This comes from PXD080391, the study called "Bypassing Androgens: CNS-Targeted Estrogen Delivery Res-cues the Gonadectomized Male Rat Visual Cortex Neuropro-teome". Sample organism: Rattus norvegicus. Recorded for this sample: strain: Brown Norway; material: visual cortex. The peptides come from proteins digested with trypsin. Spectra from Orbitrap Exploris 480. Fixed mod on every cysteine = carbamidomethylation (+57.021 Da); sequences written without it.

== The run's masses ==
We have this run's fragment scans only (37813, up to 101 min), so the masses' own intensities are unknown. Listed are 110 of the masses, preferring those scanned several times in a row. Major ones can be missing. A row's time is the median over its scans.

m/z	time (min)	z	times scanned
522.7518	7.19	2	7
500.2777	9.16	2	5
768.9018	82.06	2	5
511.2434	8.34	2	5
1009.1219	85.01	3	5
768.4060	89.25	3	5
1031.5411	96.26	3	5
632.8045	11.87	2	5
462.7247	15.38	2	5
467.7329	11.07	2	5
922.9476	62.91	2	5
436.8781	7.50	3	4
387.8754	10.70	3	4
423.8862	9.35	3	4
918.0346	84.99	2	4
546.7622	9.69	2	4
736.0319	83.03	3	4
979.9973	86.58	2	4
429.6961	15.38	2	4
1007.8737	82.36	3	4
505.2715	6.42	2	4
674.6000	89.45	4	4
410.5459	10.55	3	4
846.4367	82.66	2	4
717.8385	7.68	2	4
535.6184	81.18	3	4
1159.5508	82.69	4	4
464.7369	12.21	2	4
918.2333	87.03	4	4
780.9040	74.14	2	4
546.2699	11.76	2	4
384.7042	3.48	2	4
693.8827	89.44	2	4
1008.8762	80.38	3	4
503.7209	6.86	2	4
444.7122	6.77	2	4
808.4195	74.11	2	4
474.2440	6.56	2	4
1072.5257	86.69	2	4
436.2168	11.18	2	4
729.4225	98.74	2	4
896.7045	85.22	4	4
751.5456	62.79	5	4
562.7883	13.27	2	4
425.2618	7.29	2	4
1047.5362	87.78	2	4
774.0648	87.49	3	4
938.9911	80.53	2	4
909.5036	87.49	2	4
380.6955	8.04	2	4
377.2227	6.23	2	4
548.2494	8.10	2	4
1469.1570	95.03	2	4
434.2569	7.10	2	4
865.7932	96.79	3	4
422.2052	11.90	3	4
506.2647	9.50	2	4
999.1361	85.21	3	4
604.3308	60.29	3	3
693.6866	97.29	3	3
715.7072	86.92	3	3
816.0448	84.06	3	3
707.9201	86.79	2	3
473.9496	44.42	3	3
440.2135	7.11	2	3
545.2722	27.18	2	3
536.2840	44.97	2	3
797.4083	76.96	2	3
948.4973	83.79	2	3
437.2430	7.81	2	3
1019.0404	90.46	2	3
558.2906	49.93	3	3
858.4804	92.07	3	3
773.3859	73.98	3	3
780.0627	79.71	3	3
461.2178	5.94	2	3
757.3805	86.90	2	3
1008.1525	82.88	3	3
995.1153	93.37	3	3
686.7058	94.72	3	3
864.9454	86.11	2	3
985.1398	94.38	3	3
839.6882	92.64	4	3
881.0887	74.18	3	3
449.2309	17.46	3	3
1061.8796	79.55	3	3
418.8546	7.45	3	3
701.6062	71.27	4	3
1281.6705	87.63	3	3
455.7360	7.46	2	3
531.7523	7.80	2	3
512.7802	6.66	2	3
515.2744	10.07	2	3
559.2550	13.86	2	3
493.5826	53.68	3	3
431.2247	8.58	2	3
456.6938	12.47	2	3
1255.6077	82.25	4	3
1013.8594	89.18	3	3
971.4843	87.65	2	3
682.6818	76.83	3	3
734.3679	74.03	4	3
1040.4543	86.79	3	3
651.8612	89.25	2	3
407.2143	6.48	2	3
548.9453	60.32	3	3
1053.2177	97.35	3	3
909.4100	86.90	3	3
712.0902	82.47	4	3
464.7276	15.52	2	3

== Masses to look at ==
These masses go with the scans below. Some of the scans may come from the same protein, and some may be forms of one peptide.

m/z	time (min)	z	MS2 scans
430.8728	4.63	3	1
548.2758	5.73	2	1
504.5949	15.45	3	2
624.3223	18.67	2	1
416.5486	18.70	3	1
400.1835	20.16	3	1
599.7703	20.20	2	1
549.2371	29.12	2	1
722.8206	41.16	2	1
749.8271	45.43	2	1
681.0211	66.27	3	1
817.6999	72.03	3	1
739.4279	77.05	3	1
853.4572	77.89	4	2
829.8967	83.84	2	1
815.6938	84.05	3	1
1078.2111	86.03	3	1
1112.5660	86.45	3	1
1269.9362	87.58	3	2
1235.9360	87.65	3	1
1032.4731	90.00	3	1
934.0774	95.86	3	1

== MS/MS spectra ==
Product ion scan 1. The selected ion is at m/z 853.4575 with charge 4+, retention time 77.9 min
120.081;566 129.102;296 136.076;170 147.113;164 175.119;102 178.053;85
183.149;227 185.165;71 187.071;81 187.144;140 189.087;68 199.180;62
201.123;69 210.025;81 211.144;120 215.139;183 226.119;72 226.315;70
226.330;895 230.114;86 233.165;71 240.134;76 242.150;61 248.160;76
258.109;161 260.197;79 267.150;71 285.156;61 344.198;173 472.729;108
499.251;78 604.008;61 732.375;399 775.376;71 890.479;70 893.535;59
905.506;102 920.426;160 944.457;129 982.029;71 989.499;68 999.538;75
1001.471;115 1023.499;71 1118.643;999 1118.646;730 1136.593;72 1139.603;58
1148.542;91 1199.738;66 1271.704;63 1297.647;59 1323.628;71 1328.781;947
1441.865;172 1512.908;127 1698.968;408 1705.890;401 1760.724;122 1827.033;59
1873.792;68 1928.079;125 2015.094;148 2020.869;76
Peptide call: LTFFNSTLNTSGLSTQGEALPIPGAHRPGVVTK
Probability: 90%
Source protein: Cytosolic 10-formyltetrahydrofolate dehydrogenase (Aldh1l1, P28037)
Matched peaks: 120.08 -> Imm-F, 129.10 -> y1-H2O+, 147.11 -> y1+, 183.15 -> internal-LP-CO, 187.07 -> internal-GE, 187.14 -> a2+, 189.09 -> internal-ST, 201.12 -> internal-LS, 211.14 -> internal-LP, 215.14 -> b2+, 226.12 -> internal-PGA, 230.11 -> internal-TQ, 248.16 -> y2+, 258.11 -> internal-GEA, 344.20 -> b3-H2O+, 893.54 -> y8+, 905.51 -> y18-NH3++, 999.54 -> y20-NH3++, 1118.64 -> y11+, 1328.78 -> y13+, 1441.87 -> y14+, 1512.91 -> y15+, 1698.97 -> y17+, 1827.03 -> y18+, 1928.08 -> y19+, 2015.09 -> y20+
Probable co-eluting peptide: LFPGGLDQKDM(+15.99)HGDSEYNIMFGPDICGPGTK (4+), giving 732.38 -> y7+, 944.46 -> y9+, 1001.47 -> y10+, 1148.54 -> y11+, 2020.87 -> b18+

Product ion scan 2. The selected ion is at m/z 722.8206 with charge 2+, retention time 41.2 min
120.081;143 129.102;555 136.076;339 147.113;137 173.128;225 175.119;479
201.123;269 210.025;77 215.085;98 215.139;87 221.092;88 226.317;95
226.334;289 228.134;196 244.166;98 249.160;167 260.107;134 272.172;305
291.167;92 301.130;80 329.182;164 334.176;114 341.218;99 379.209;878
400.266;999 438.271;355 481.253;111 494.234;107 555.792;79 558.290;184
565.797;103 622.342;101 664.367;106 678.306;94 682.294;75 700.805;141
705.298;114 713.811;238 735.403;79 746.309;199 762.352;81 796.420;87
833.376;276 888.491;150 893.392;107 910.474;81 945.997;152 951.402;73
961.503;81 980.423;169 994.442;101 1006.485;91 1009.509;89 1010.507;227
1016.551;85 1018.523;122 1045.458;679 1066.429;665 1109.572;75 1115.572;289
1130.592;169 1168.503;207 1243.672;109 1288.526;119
Peptide call: GAMTSSMERDFGR
Probability: 90%
Source protein: Myelin expression factor 2 (Myef2, A0A0G2K402)
Matched peaks: 120.08 -> Imm-F, 175.12 -> y1+, 260.11 -> b3+, 379.21 -> y3+, 494.23 -> y4+, 713.81 -> prec-H2O++, 762.35 -> y6-NH3+, 893.39 -> y7-NH3+, 951.40 -> b9+, 980.42 -> y8-NH3+, 1066.43 -> b10+, 1168.50 -> y10-NH3+

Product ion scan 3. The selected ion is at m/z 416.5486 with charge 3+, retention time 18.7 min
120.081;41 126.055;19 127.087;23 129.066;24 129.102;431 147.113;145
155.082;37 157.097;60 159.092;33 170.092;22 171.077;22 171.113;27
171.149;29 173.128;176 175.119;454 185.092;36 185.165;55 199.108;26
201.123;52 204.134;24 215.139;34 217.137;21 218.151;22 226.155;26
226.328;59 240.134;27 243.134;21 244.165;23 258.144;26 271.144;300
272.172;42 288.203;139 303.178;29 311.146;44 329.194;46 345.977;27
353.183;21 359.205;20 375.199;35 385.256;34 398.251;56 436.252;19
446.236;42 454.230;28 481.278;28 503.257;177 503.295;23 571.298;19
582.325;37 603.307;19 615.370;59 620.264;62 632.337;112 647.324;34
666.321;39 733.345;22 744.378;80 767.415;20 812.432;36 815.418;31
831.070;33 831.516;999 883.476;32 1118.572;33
Peptide call: KPPSATYGSSPR
Probability: 90%
Source protein: Brain-enriched guanylate kinase-associated protein (Begain, O88881)
Matched peaks: 175.12 -> y1+, 226.16 -> b2+, 272.17 -> y2+, 359.21 -> y3+, 446.24 -> y4+, 481.28 -> b5+, 503.26 -> y5+, 582.33 -> b6+, 666.32 -> y6+

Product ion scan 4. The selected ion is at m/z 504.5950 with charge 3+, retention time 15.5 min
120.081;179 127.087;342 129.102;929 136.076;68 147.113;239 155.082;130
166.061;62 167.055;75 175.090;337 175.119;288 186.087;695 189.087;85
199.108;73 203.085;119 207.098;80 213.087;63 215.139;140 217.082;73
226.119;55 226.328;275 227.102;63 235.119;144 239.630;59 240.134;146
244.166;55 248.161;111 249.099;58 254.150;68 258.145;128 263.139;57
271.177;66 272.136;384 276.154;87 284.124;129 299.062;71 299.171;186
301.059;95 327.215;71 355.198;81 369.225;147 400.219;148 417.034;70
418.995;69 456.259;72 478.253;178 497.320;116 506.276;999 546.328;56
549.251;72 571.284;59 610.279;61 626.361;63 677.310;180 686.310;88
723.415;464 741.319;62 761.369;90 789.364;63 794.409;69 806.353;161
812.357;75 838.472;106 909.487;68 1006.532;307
Peptide call: RDPHPGEPEKPPR
Probability: 99%
Source protein: Myelin expression factor 2 (Myef2, A0A0G2K402)
Matched peaks: 175.12 -> y1+, 272.14 -> b2+, 369.23 -> y3+, 497.32 -> y4+, 626.36 -> y5+, 723.42 -> y6+, 761.37 -> a7+, 789.36 -> b7+, 909.49 -> y8+, 1006.53 -> y9+

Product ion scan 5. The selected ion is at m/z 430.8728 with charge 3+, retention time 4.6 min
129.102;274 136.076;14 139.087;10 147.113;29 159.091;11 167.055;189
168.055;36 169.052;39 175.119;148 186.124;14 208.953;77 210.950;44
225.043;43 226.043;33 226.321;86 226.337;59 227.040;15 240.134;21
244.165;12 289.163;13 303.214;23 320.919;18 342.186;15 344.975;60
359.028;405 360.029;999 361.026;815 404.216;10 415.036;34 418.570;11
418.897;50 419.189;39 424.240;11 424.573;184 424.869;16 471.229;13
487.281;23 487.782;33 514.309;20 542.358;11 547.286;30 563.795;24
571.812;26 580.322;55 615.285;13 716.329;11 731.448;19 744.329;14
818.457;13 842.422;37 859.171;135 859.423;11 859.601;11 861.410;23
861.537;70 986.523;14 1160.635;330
Peptide call: GRQEGSEKEDR
Probability: 90%
Source protein: Leucine rich repeat containing 47 (Lrrc47, F1LT49)
Matched peaks: 175.12 -> y1+, 342.19 -> b3+, 419.19 -> y3+, 424.87 -> prec-H2O+++, 471.23 -> b4+, 547.29 -> y4+, 615.29 -> b6+, 716.33 -> a7+, 744.33 -> b7+

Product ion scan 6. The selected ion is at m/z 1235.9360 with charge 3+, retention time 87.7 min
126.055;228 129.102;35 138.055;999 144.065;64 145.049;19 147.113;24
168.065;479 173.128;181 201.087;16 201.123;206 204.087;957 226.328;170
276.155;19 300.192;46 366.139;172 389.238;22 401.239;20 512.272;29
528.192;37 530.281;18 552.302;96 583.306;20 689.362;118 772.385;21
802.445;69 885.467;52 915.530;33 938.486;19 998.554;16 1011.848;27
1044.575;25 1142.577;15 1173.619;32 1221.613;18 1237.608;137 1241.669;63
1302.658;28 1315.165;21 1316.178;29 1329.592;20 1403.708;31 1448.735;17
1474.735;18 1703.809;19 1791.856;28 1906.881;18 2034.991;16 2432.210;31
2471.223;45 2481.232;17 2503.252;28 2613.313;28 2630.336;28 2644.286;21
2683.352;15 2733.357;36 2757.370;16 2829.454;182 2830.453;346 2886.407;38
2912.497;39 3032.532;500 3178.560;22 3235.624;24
Peptide call: TVVTEAGNLLKDN(+876.32)ATEEEILHYLEK
Probability: 90%
Source protein: Prosaposin (Psap, P10960)
Matched peaks: 129.10 -> y1-H2O+, 138.06 -> oxonium HexNAc fragment, 144.07 -> oxonium HexNAc fragment, 147.11 -> y1+, 168.07 -> oxonium HexNAc-2H2O, 173.13 -> a2+, 201.09 -> internal-EA, 201.12 -> b2+, 204.09 -> oxonium HexNAc, 276.16 -> y2+, 300.19 -> b3+, 366.14 -> oxonium HexHexNAc, 389.24 -> y3+, 401.24 -> b4+, 512.27 -> b5-H2O+, 528.19 -> oxonium Hex2HexNAc, 530.28 -> b5+, 552.30 -> y4+, 583.31 -> b6-H2O+, 689.36 -> y5+, 772.39 -> b8+, 802.45 -> y6+, 885.47 -> b9+, 915.53 -> y7+, 998.55 -> b10+, 1044.58 -> y8+, 1173.62 -> y9+, 1241.67 -> b12+, 1302.66 -> y10+, 1315.17 -> y23++, 1403.71 -> y11+, 1474.74 -> y12+, 1703.81 -> y14+, 2683.35 -> b24+, 2829.45 -> Y0+, 2830.45 -> Y0+ isotope, 3032.53 -> Y1+, 3235.62 -> Y2+

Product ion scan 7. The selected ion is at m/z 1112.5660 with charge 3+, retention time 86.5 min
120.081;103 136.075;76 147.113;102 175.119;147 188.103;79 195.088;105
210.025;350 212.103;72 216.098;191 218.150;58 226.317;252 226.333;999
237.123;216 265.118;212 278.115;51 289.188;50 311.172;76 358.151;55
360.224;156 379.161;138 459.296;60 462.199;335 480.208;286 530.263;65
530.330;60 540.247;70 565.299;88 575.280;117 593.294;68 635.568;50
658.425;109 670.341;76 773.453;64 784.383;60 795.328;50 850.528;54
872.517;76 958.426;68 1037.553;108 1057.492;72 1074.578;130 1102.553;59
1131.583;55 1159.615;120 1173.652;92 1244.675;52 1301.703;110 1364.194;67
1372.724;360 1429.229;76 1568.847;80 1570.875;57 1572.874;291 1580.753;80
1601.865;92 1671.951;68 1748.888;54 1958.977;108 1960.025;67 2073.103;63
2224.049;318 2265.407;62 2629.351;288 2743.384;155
Peptide call: TYNTINPTDGSVICQVSLAQVSDVDKAVAAAK
Probability: 99%
Source protein: Cytosolic 10-formyltetrahydrofolate dehydrogenase (Aldh1l1, P28037)
Matched peaks: 136.08 -> Imm-Y, 147.11 -> y1+, 188.10 -> internal-NT-CO, 212.10 -> internal-NP, 216.10 -> internal-NT, 218.15 -> y2+, 237.12 -> a2+, 265.12 -> b2+, 278.12 -> internal-YN, 289.19 -> y3+, 360.22 -> y4+, 379.16 -> b3+, 459.30 -> y5+, 462.20 -> b4-H2O+, 480.21 -> b4+, 530.33 -> y6+, 565.30 -> a5+, 575.28 -> b5-H2O+, 593.29 -> b5+, 658.43 -> y7+, 773.45 -> y8+, 872.52 -> y9+, 1074.58 -> y11+, 1173.65 -> y12+, 1301.70 -> y13+, 1572.87 -> y16+, 1671.95 -> y17+, 1960.03 -> y19+, 2073.10 -> y20+, 2629.35 -> y26+, 2743.38 -> y27+

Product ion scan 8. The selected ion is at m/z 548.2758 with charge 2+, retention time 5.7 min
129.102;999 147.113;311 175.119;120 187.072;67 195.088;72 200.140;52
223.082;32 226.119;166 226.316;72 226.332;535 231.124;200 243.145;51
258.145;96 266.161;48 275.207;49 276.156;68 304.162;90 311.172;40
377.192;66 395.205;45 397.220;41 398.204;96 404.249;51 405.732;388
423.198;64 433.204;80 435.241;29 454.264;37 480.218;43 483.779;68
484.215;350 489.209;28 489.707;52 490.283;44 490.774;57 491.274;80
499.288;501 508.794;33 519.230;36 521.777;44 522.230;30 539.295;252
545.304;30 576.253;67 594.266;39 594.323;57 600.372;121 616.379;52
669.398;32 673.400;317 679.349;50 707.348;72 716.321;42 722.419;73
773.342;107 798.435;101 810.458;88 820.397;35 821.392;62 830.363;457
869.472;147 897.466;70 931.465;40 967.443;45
Peptide call: no peptide assigned

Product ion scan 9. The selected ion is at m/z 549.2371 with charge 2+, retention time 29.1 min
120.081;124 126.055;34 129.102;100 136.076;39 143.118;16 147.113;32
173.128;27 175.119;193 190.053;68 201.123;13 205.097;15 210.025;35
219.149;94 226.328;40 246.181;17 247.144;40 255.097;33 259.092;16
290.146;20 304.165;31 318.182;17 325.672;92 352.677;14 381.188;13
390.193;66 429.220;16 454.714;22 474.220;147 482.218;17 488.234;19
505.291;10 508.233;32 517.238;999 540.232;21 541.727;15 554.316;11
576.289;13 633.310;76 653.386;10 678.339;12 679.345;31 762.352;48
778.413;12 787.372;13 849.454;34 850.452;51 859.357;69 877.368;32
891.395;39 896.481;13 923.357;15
Peptide call: (+42.01)-M(+15.99)EEGFRDR
Probability: 99%
Source protein: Synaptic vesicle glycoprotein 2A (Sv2a, Q02563)
Matched peaks: 120.08 -> Imm-F, 175.12 -> y1+, 190.05 -> b1+, 255.10 -> b2-CH4SO+, 290.15 -> y2+, 325.67 -> y5++, 381.19 -> y6-H2O++, 390.19 -> y6++, 429.22 -> y3-NH3+, 454.71 -> y7++, 517.24 -> prec-CH4SO++, 540.23 -> prec-H2O++, 576.29 -> y4-NH3+, 633.31 -> y5-NH3+, 762.35 -> y6-NH3+, 859.36 -> b7-CH4SO+, 891.40 -> y7-NH3+, 923.36 -> b7+

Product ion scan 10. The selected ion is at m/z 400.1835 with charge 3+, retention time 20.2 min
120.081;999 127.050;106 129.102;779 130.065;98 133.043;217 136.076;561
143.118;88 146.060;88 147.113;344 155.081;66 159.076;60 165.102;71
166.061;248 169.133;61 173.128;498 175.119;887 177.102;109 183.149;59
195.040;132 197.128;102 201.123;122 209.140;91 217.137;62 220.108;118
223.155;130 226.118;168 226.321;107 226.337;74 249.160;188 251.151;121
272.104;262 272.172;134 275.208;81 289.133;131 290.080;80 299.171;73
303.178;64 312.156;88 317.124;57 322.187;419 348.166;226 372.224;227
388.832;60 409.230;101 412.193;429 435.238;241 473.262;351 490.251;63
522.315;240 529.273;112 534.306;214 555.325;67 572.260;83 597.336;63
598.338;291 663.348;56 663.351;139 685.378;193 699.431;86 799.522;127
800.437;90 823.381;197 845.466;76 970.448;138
Peptide call: NGGFCEVCKK
Probability: 99%
Source protein: Prosaposin (Psap, P10960)
Matched peaks: 120.08 -> Imm-F, 129.10 -> y1-H2O+, 133.04 -> Imm-C(cam), 147.11 -> y1+, 275.21 -> y2+, 412.19 -> y6++, 435.24 -> y3+, 534.31 -> y4+, 663.35 -> y5+, 823.38 -> y6+, 970.45 -> y7+

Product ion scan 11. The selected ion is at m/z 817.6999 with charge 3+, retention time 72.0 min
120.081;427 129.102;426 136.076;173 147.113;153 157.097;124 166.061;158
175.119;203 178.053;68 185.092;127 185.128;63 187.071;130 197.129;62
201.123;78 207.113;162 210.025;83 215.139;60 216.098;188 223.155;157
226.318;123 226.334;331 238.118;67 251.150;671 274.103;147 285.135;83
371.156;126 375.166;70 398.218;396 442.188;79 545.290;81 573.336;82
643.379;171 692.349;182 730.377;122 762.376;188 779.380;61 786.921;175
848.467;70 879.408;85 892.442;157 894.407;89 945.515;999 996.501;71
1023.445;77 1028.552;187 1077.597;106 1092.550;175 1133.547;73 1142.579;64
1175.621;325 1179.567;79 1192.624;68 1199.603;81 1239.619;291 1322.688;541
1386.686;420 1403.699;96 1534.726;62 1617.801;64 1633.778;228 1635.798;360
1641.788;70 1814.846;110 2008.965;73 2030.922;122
Peptide call: ADSFSEGDDLSQGHLAEPCFLR
Probability: 90%
Source protein: Brain-enriched guanylate kinase-associated protein (Begain, O88881)
Matched peaks: 120.08 -> Imm-F, 175.12 -> y1+, 187.07 -> b2+, 274.10 -> b3+, 692.35 -> y5+, 879.41 -> y15++, 892.44 -> y7+, 1142.58 -> y9+, 1199.60 -> y10+, 1814.85 -> y16+, 2030.92 -> y18+

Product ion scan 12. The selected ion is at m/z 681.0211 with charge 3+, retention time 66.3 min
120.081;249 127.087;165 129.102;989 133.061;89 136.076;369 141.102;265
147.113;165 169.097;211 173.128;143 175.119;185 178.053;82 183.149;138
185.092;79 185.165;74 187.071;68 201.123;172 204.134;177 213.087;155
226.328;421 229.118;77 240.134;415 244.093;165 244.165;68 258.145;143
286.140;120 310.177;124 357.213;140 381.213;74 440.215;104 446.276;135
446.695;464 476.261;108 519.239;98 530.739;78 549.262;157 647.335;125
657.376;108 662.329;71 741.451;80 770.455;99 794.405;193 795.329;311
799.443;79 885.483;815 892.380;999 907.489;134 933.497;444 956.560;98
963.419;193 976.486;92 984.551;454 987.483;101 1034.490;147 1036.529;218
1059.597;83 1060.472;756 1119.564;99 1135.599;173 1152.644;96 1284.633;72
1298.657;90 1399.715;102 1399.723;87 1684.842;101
Peptide call: EKVGEVTYVELFKDAEGK
Probability: 99%
Source protein: Myelin expression factor 2 (Myef2, A0A0G2K402)
Matched peaks: 120.08 -> Imm-F, 129.10 -> y1-H2O+, 136.08 -> Imm-Y, 147.11 -> y1+, 204.13 -> y2+, 240.13 -> b2-H2O+, 258.15 -> b2+, 286.14 -> internal-VGE, 357.21 -> b3+, 519.24 -> y5+, 647.34 -> y6+, 794.41 -> y7+, 907.49 -> y8+, 1036.53 -> y9+, 1135.60 -> y10+, 1298.66 -> y11+, 1399.72 -> y12+, 1684.84 -> y15+
Probable co-eluting peptide: KGFIGPGIDVPAPDMSTGER (3+), giving 175.12 -> y1+, 446.28 -> b4+, 549.26 -> y5+, 657.38 -> b7+, 770.46 -> b8+, 795.33 -> y7+, 885.48 -> b9+, 892.38 -> y8+, 963.42 -> y9+, 984.55 -> b10+, 1060.47 -> y10+, 1152.64 -> b12+

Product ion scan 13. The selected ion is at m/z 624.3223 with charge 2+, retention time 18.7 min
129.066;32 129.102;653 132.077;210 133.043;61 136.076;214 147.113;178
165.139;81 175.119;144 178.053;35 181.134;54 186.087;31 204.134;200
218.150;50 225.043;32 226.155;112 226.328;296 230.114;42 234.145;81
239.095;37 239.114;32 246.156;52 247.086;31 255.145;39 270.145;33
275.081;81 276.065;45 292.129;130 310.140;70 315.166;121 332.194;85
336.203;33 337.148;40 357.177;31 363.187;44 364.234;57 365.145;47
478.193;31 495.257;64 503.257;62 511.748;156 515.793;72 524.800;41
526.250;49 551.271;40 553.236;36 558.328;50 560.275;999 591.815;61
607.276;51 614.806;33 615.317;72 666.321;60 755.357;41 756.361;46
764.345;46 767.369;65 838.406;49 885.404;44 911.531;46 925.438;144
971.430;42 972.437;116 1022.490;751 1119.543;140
The same neutral mass as scan 3, at another charge and at about the same time. Shared peaks include scan 3's b2+, y1+, y5+ and y6+.
Peptide call: KPPSATYGSSPR
Probability: 99%
Source protein: Brain-enriched guanylate kinase-associated protein (Begain, O88881)
Matched peaks: 136.08 -> Imm-Y, 175.12 -> y1+, 226.16 -> b2+, 255.15 -> y2-NH3+, 357.18 -> internal-PSAT, 503.26 -> y5+, 511.75 -> y10++, 551.27 -> y11-H2O++, 560.28 -> y11++, 615.32 -> prec-H2O++, 666.32 -> y6+, 767.37 -> y7+, 838.41 -> y8+, 925.44 -> y9+, 1022.49 -> y10+, 1119.54 -> y11+
Probable co-eluting peptide: NCSETQYESK (2+), giving 147.11 -> y1+, 234.15 -> y2+, 275.08 -> b2+, 363.19 -> y3+, 526.25 -> y4+, 755.36 -> y6+, 971.43 -> y8+

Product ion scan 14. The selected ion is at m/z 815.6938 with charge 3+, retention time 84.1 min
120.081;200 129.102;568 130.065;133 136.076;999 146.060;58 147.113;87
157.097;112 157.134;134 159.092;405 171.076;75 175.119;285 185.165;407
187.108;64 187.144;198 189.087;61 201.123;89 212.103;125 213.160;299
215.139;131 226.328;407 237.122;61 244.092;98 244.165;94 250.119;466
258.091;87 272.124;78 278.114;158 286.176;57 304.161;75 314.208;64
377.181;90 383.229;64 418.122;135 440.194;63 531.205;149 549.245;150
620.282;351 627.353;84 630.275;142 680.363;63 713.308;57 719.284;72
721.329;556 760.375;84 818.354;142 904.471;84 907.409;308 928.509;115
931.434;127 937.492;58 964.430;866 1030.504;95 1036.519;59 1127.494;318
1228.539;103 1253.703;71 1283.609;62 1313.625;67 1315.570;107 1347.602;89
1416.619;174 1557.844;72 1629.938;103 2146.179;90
Peptide call: NYVDQYSEVAVQM(+15.99)MMHMQPK
Probability: 35%
Could also be: NYVDQYSEVAVQMM(+15.99)MHMQPK, probability 20%; NYVDQYSEVAVQMMMHM(+15.99)QPK, probability 15%; NYVDQYSEVAVQMMM(+15.99)HMQPK, probability 15%
Source protein: Prosaposin (Psap, P10960)
Matched peaks under the best match: 129.10 -> y1-H2O+, 136.08 -> Imm-Y, 147.11 -> y1+, 244.17 -> y2+, 250.12 -> a2+, 278.11 -> b2+, 377.18 -> b3+, 630.28 -> y10-NH3++, 1283.61 -> y11-CH4SO+, 1347.60 -> y11+
Probable co-eluting peptide: LVTSPCCIVTSTYGWTANMER (3+), giving 175.12 -> y1+, 213.16 -> b2+, 304.16 -> y2+, 314.21 -> b3+, 549.25 -> y4+, 620.28 -> y5+, 721.33 -> y6+, 818.35 -> b7+, 907.41 -> y7+, 931.43 -> b8+, 964.43 -> y8+, 1030.50 -> b9+, 1127.49 -> y9+, 1228.54 -> y10+, 1315.57 -> y11+, 1416.62 -> y12+

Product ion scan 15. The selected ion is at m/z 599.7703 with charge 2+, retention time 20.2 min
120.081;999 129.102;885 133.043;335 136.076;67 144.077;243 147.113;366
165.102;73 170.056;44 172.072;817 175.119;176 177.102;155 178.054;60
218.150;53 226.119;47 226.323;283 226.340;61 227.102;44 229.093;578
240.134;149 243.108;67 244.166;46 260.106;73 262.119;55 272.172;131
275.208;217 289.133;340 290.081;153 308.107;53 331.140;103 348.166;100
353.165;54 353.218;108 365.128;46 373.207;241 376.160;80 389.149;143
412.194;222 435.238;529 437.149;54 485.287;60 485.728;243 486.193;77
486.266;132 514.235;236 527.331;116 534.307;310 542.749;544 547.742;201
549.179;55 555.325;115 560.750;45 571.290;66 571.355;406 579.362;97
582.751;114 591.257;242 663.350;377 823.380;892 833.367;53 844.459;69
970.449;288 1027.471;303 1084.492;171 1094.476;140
The same neutral mass as scan 10, at another charge and at about the same time. Recurring here: scan 10's y1+, y2+, y3+, y4+, y5+, y6+, y6++ and y7+.
Peptide call: NGGFCEVCKK
Probability: 99%
Source protein: Prosaposin (Psap, P10960)
Matched peaks: 120.08 -> Imm-F, 129.10 -> y1-H2O+, 133.04 -> Imm-C(cam), 144.08 -> a2+, 147.11 -> y1+, 172.07 -> b2+, 229.09 -> b3+, 260.11 -> internal-VC, 262.12 -> internal-GGF, 275.21 -> y2+, 289.13 -> internal-CK, 290.08 -> internal-CE, 308.11 -> internal-FC, 348.17 -> a4+, 365.13 -> internal-GFC, 376.16 -> b4+, 389.15 -> internal-CEV, 412.19 -> y6++, 435.24 -> y3+, 437.15 -> internal-FCE, 485.73 -> y7++, 514.24 -> y8++, 534.31 -> y4+, 542.75 -> y9++, 549.18 -> internal-CEVC, 591.26 -> prec-NH3++, 663.35 -> y5+, 823.38 -> y6+, 970.45 -> y7+, 1027.47 -> y8+, 1084.49 -> y9+

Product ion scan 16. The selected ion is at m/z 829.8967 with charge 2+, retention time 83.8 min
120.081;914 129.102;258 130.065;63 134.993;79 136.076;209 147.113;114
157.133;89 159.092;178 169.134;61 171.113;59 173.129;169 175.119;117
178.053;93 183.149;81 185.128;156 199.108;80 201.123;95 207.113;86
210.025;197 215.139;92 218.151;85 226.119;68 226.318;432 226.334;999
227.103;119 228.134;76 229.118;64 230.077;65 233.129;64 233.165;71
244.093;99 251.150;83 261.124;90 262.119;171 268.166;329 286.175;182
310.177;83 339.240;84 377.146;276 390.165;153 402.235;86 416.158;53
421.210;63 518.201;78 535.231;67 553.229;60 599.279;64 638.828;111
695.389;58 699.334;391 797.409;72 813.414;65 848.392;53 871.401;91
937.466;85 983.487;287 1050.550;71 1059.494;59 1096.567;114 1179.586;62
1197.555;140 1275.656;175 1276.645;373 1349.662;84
Peptide call: FNDWLGNLPYEYK
Probability: 99%
Source protein: Metallophosphoesterase MPPED2 (Mpped2, B1WBP0)
Matched peaks: 120.08 -> Imm-F, 129.10 -> y1-H2O+, 136.08 -> Imm-Y, 147.11 -> y1+, 159.09 -> Imm-W, 262.12 -> b2+, 310.18 -> y2+, 377.15 -> b3+, 390.17 -> internal-PYE, 416.16 -> internal-NDW, 421.21 -> y3-H2O+, 553.23 -> internal-PYEY, 699.33 -> y5+, 983.49 -> y8+, 1096.57 -> y9+

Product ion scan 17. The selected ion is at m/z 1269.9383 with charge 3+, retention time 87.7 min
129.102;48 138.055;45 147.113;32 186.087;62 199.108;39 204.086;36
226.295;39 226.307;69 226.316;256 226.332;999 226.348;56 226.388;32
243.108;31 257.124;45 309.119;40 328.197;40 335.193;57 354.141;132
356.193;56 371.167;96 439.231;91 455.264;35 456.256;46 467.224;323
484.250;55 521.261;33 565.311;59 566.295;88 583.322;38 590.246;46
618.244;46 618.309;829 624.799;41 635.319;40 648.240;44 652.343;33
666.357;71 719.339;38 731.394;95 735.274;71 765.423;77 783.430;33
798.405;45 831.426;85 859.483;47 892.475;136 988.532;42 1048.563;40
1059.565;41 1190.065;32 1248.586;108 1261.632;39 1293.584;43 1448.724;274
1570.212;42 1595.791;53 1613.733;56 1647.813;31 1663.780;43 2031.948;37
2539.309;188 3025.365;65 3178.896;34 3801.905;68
Peptide call: QGANIVSLPECFNSPYGTNYFPEYAEKIPGESTK
Probability: 90%
Source protein: Omega-amidase NIT2 (Nit2, Q497B0)
Matched peaks: 129.10 -> y1-H2O+, 147.11 -> y1+, 186.09 -> b2+, 243.11 -> internal-GAN, 257.12 -> b3+, 335.19 -> y3+, 354.14 -> b4-NH3+, 356.19 -> internal-GANI, 371.17 -> b4+, 456.26 -> a5+, 467.22 -> b5-NH3+, 484.25 -> b5+, 521.26 -> y5+, 565.31 -> b6-H2O+, 566.30 -> b6-NH3+, 583.32 -> b6+, 590.25 -> internal-PEYAE, 618.31 -> y6+, 648.24 -> internal-PECFN, 652.34 -> b7-H2O+, 731.39 -> y7+, 735.27 -> internal-PECFNS, 765.42 -> b8-H2O+, 783.43 -> b8+, 798.41 -> y14++, 859.48 -> y8+, 988.53 -> y9+, 1059.57 -> y10+, 1448.72 -> y13+, 1595.79 -> y14+, 1663.78 -> b30-H2O++, 3025.37 -> y26+

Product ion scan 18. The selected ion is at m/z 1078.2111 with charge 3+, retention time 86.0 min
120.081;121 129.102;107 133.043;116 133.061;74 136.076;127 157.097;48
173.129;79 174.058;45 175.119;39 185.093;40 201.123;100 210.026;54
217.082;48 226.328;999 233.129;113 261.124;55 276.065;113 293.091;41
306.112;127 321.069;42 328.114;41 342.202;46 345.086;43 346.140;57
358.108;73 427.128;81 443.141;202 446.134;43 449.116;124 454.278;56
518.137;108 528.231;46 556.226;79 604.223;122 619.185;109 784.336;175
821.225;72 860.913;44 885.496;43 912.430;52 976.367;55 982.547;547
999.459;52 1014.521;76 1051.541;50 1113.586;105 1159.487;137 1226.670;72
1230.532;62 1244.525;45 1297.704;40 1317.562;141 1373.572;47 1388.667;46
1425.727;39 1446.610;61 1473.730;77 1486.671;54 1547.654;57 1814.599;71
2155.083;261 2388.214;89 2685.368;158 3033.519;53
Peptide call: TVSPYPAEPYRYPASQQALMPPNLWSLR
Probability: 90%
Source protein: Brain-enriched guanylate kinase-associated protein (Begain, O88881)
Matched peaks: 136.08 -> Imm-Y, 173.13 -> a2+, 175.12 -> y1+, 201.12 -> b2+, 885.50 -> y7+, 982.55 -> y8+, 1113.59 -> y9+, 1226.67 -> y10+, 1297.70 -> y11+, 2388.21 -> y20+, 2685.37 -> y23+

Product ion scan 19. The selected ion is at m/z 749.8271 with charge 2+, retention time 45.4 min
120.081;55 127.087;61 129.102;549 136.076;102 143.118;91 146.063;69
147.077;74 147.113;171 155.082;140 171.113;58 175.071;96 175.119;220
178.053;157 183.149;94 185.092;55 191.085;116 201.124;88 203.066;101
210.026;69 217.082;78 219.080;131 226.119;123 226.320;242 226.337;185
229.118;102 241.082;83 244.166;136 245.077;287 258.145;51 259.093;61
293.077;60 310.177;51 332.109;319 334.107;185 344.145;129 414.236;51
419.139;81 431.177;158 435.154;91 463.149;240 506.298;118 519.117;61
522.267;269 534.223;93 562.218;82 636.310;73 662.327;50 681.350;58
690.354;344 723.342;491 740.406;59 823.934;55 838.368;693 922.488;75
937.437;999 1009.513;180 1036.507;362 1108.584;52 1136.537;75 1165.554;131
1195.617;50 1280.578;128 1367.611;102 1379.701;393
Peptide call: MSDEVVDSNPYSR
Probability: 99%
Source protein: Ubiquitin-like modifier-activating enzyme 5 (Uba5, Q5M7A4)
Matched peaks: 136.08 -> Imm-Y, 175.07 -> internal-SD-CO, 175.12 -> y1+, 191.09 -> a2+, 201.12 -> internal-EV-CO, 203.07 -> internal-SD, 217.08 -> internal-DE-CO, 219.08 -> b2+, 229.12 -> internal-EV, 245.08 -> internal-DE, 332.11 -> internal-SDE, 334.11 -> b3+, 344.15 -> internal-DEV, 431.18 -> internal-SDEV, 435.15 -> a4+, 463.15 -> b4+, 522.27 -> y4+, 534.22 -> a5+, 562.22 -> b5+, 636.31 -> y5+, 723.34 -> y6+, 838.37 -> y7+, 937.44 -> y8+, 1036.51 -> y9+, 1165.55 -> y10+, 1280.58 -> y11+, 1367.61 -> y12+

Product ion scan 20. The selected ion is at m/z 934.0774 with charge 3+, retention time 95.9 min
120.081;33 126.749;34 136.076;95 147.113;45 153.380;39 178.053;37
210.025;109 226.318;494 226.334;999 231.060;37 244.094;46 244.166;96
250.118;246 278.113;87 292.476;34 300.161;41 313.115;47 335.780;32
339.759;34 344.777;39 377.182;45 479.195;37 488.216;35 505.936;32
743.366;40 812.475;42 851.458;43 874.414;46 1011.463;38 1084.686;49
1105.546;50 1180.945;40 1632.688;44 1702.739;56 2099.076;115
Peptide call: NYVDQYSEVAVQMMMHMQDQQPK
Probability: 90%
Source protein: a variant or close relative of Prosaposin (Psap, P10960)
Matched peaks: 136.08 -> Imm-Y, 147.11 -> y1+, 244.17 -> y2+, 250.12 -> a2+, 278.11 -> b2+, 377.18 -> b3+, 743.37 -> y6+, 874.41 -> y7+, 1011.46 -> y8+, 1702.74 -> y14+

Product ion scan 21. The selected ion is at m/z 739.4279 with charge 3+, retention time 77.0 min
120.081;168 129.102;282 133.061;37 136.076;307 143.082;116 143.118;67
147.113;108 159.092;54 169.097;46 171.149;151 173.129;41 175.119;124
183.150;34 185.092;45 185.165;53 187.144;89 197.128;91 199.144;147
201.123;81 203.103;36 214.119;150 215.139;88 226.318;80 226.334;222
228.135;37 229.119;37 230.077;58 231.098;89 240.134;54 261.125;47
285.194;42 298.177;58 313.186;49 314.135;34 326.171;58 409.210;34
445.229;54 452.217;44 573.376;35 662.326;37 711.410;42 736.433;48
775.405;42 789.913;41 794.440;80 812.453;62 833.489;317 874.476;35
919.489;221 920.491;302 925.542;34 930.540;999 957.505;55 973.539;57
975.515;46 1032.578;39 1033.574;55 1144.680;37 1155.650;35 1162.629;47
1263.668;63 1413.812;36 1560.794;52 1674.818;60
Peptide call: VVYPSKADLVTLPPYVTVVR
Probability: 90%
Source protein: Leucine rich repeat containing 47 (Lrrc47, F1LT49)
Matched peaks: 136.08 -> Imm-Y, 171.15 -> a2+, 175.12 -> y1+, 199.14 -> b2+, 313.19 -> internal-PSK, 573.38 -> y5+, 736.43 -> y6+, 833.49 -> y7+, 930.54 -> y8+, 973.54 -> b9+, 1144.68 -> y10+, 1155.65 -> b11-H2O+

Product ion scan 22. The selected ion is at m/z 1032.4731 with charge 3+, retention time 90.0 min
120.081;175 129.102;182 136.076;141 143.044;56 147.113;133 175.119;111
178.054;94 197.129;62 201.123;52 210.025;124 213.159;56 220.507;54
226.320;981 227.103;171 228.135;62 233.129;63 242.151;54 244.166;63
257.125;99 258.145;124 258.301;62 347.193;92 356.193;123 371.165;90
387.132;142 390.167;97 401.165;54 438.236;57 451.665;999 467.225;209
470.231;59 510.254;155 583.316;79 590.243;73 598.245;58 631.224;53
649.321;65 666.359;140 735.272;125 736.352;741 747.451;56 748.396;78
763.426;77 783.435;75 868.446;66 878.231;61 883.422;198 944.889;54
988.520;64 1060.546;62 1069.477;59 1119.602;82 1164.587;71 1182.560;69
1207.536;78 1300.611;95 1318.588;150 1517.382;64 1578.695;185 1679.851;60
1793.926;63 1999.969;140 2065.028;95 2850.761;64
Against scan 17, this peptide measures about 712.40 Da lighter. Recurring here: scan 17's b3+, b4+, b6+, b8+ and y1+.
Peptide call: QGANIVSLPECFNSPYGTNYFPEYAEK
Probability: 90%
Source protein: Omega-amidase NIT2 (Nit2, Q497B0)
Matched peaks: 120.08 -> Imm-F, 129.10 -> y1-H2O+, 136.08 -> Imm-Y, 147.11 -> y1+, 257.13 -> b3+, 258.15 -> y2-H2O+, 347.19 -> y3+, 356.19 -> internal-GANI, 371.17 -> b4+, 387.13 -> internal-PEC, 390.17 -> internal-PEY, 467.23 -> b5-NH3+, 510.25 -> y4+, 583.32 -> b6+, 590.24 -> internal-PEYAE, 735.27 -> internal-PECFNS, 736.35 -> y6+, 783.44 -> b8+, 883.42 -> y7+, 1318.59 -> y11+, 1578.70 -> y13+

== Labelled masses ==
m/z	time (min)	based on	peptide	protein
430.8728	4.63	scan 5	GRQEGSEKEDR	Lrrc47
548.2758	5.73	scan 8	unknown	-
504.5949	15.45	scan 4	RDPHPGEPEKPPR	Myef2
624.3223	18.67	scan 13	KPPSATYGSSPR	Begain
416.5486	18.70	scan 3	KPPSATYGSSPR	Begain
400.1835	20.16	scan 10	NGGFCEVCKK	Psap
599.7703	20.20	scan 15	NGGFCEVCKK	Psap
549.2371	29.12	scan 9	(+42.01)-M(+15.99)EEGFRDR	Sv2a
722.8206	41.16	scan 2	GAMTSSMERDFGR	Myef2
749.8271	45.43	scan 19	MSDEVVDSNPYSR	Uba5
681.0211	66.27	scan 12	EKVGEVTYVELFKDAEGK	Myef2
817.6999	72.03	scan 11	ADSFSEGDDLSQGHLAEPCFLR	Begain
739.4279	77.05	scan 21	VVYPSKADLVTLPPYVTVVR	Lrrc47
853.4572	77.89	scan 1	LTFFNSTLNTSGLSTQGEALPIPGAHRPGVVTK	Aldh1l1
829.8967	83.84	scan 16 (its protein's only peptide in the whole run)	FNDWLGNLPYEYK	Mpped2 (rests on one peptide)
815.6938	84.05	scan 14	NYVDQYSEVAVQM(+15.99)MMHMQPK (site uncertain)	Psap
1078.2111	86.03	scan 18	TVSPYPAEPYRYPASQQALMPPNLWSLR	Begain
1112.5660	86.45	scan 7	TYNTINPTDGSVICQVSLAQVSDVDKAVAAAK	Aldh1l1
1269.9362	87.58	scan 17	QGANIVSLPECFNSPYGTNYFPEYAEKIPGESTK	Nit2
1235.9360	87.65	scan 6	TVVTEAGNLLKDN(+876.32)ATEEEILHYLEK	Psap
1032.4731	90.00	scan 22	QGANIVSLPECFNSPYGTNYFPEYAEK	Nit2
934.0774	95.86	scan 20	NYVDQYSEVAVQMMMHMQDQQPK	a variant or close relative of Psap

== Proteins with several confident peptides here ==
- Scans 1 and 7: 2 peptides of Cytosolic 10-formyltetrahydrofolate dehydrogenase (Aldh1l1, P28037). These scans cover residues 242-274 and 438-469 of its 902 residues.
- Scans 2, 4 and 12: 3 peptides of Myelin expression factor 2 (Myef2, A0A0G2K402). These scans cover residues 25-37, 113-130 and 398-410 of its 591 residues.
- Scans 3, 11, 13 and 18: 3 peptides of Brain-enriched guanylate kinase-associated protein (Begain, O88881). These scans cover residues 355-366, 389-416 and 492-513 of its 611 residues.
- Scans 5 and 21: 2 peptides of Leucine rich repeat containing 47 (Lrrc47, F1LT49). These scans cover residues 291-301 and 582-601 of its 601 residues.
- Scans 6, 10, 14, 15 and 20: 4 peptides of Prosaposin (Psap, P10960) or of its close relatives.
- Scans 17 and 22: 2 peptides of Omega-amidase NIT2 (Nit2, Q497B0). These scans cover residues 34-67 of its 276 residues.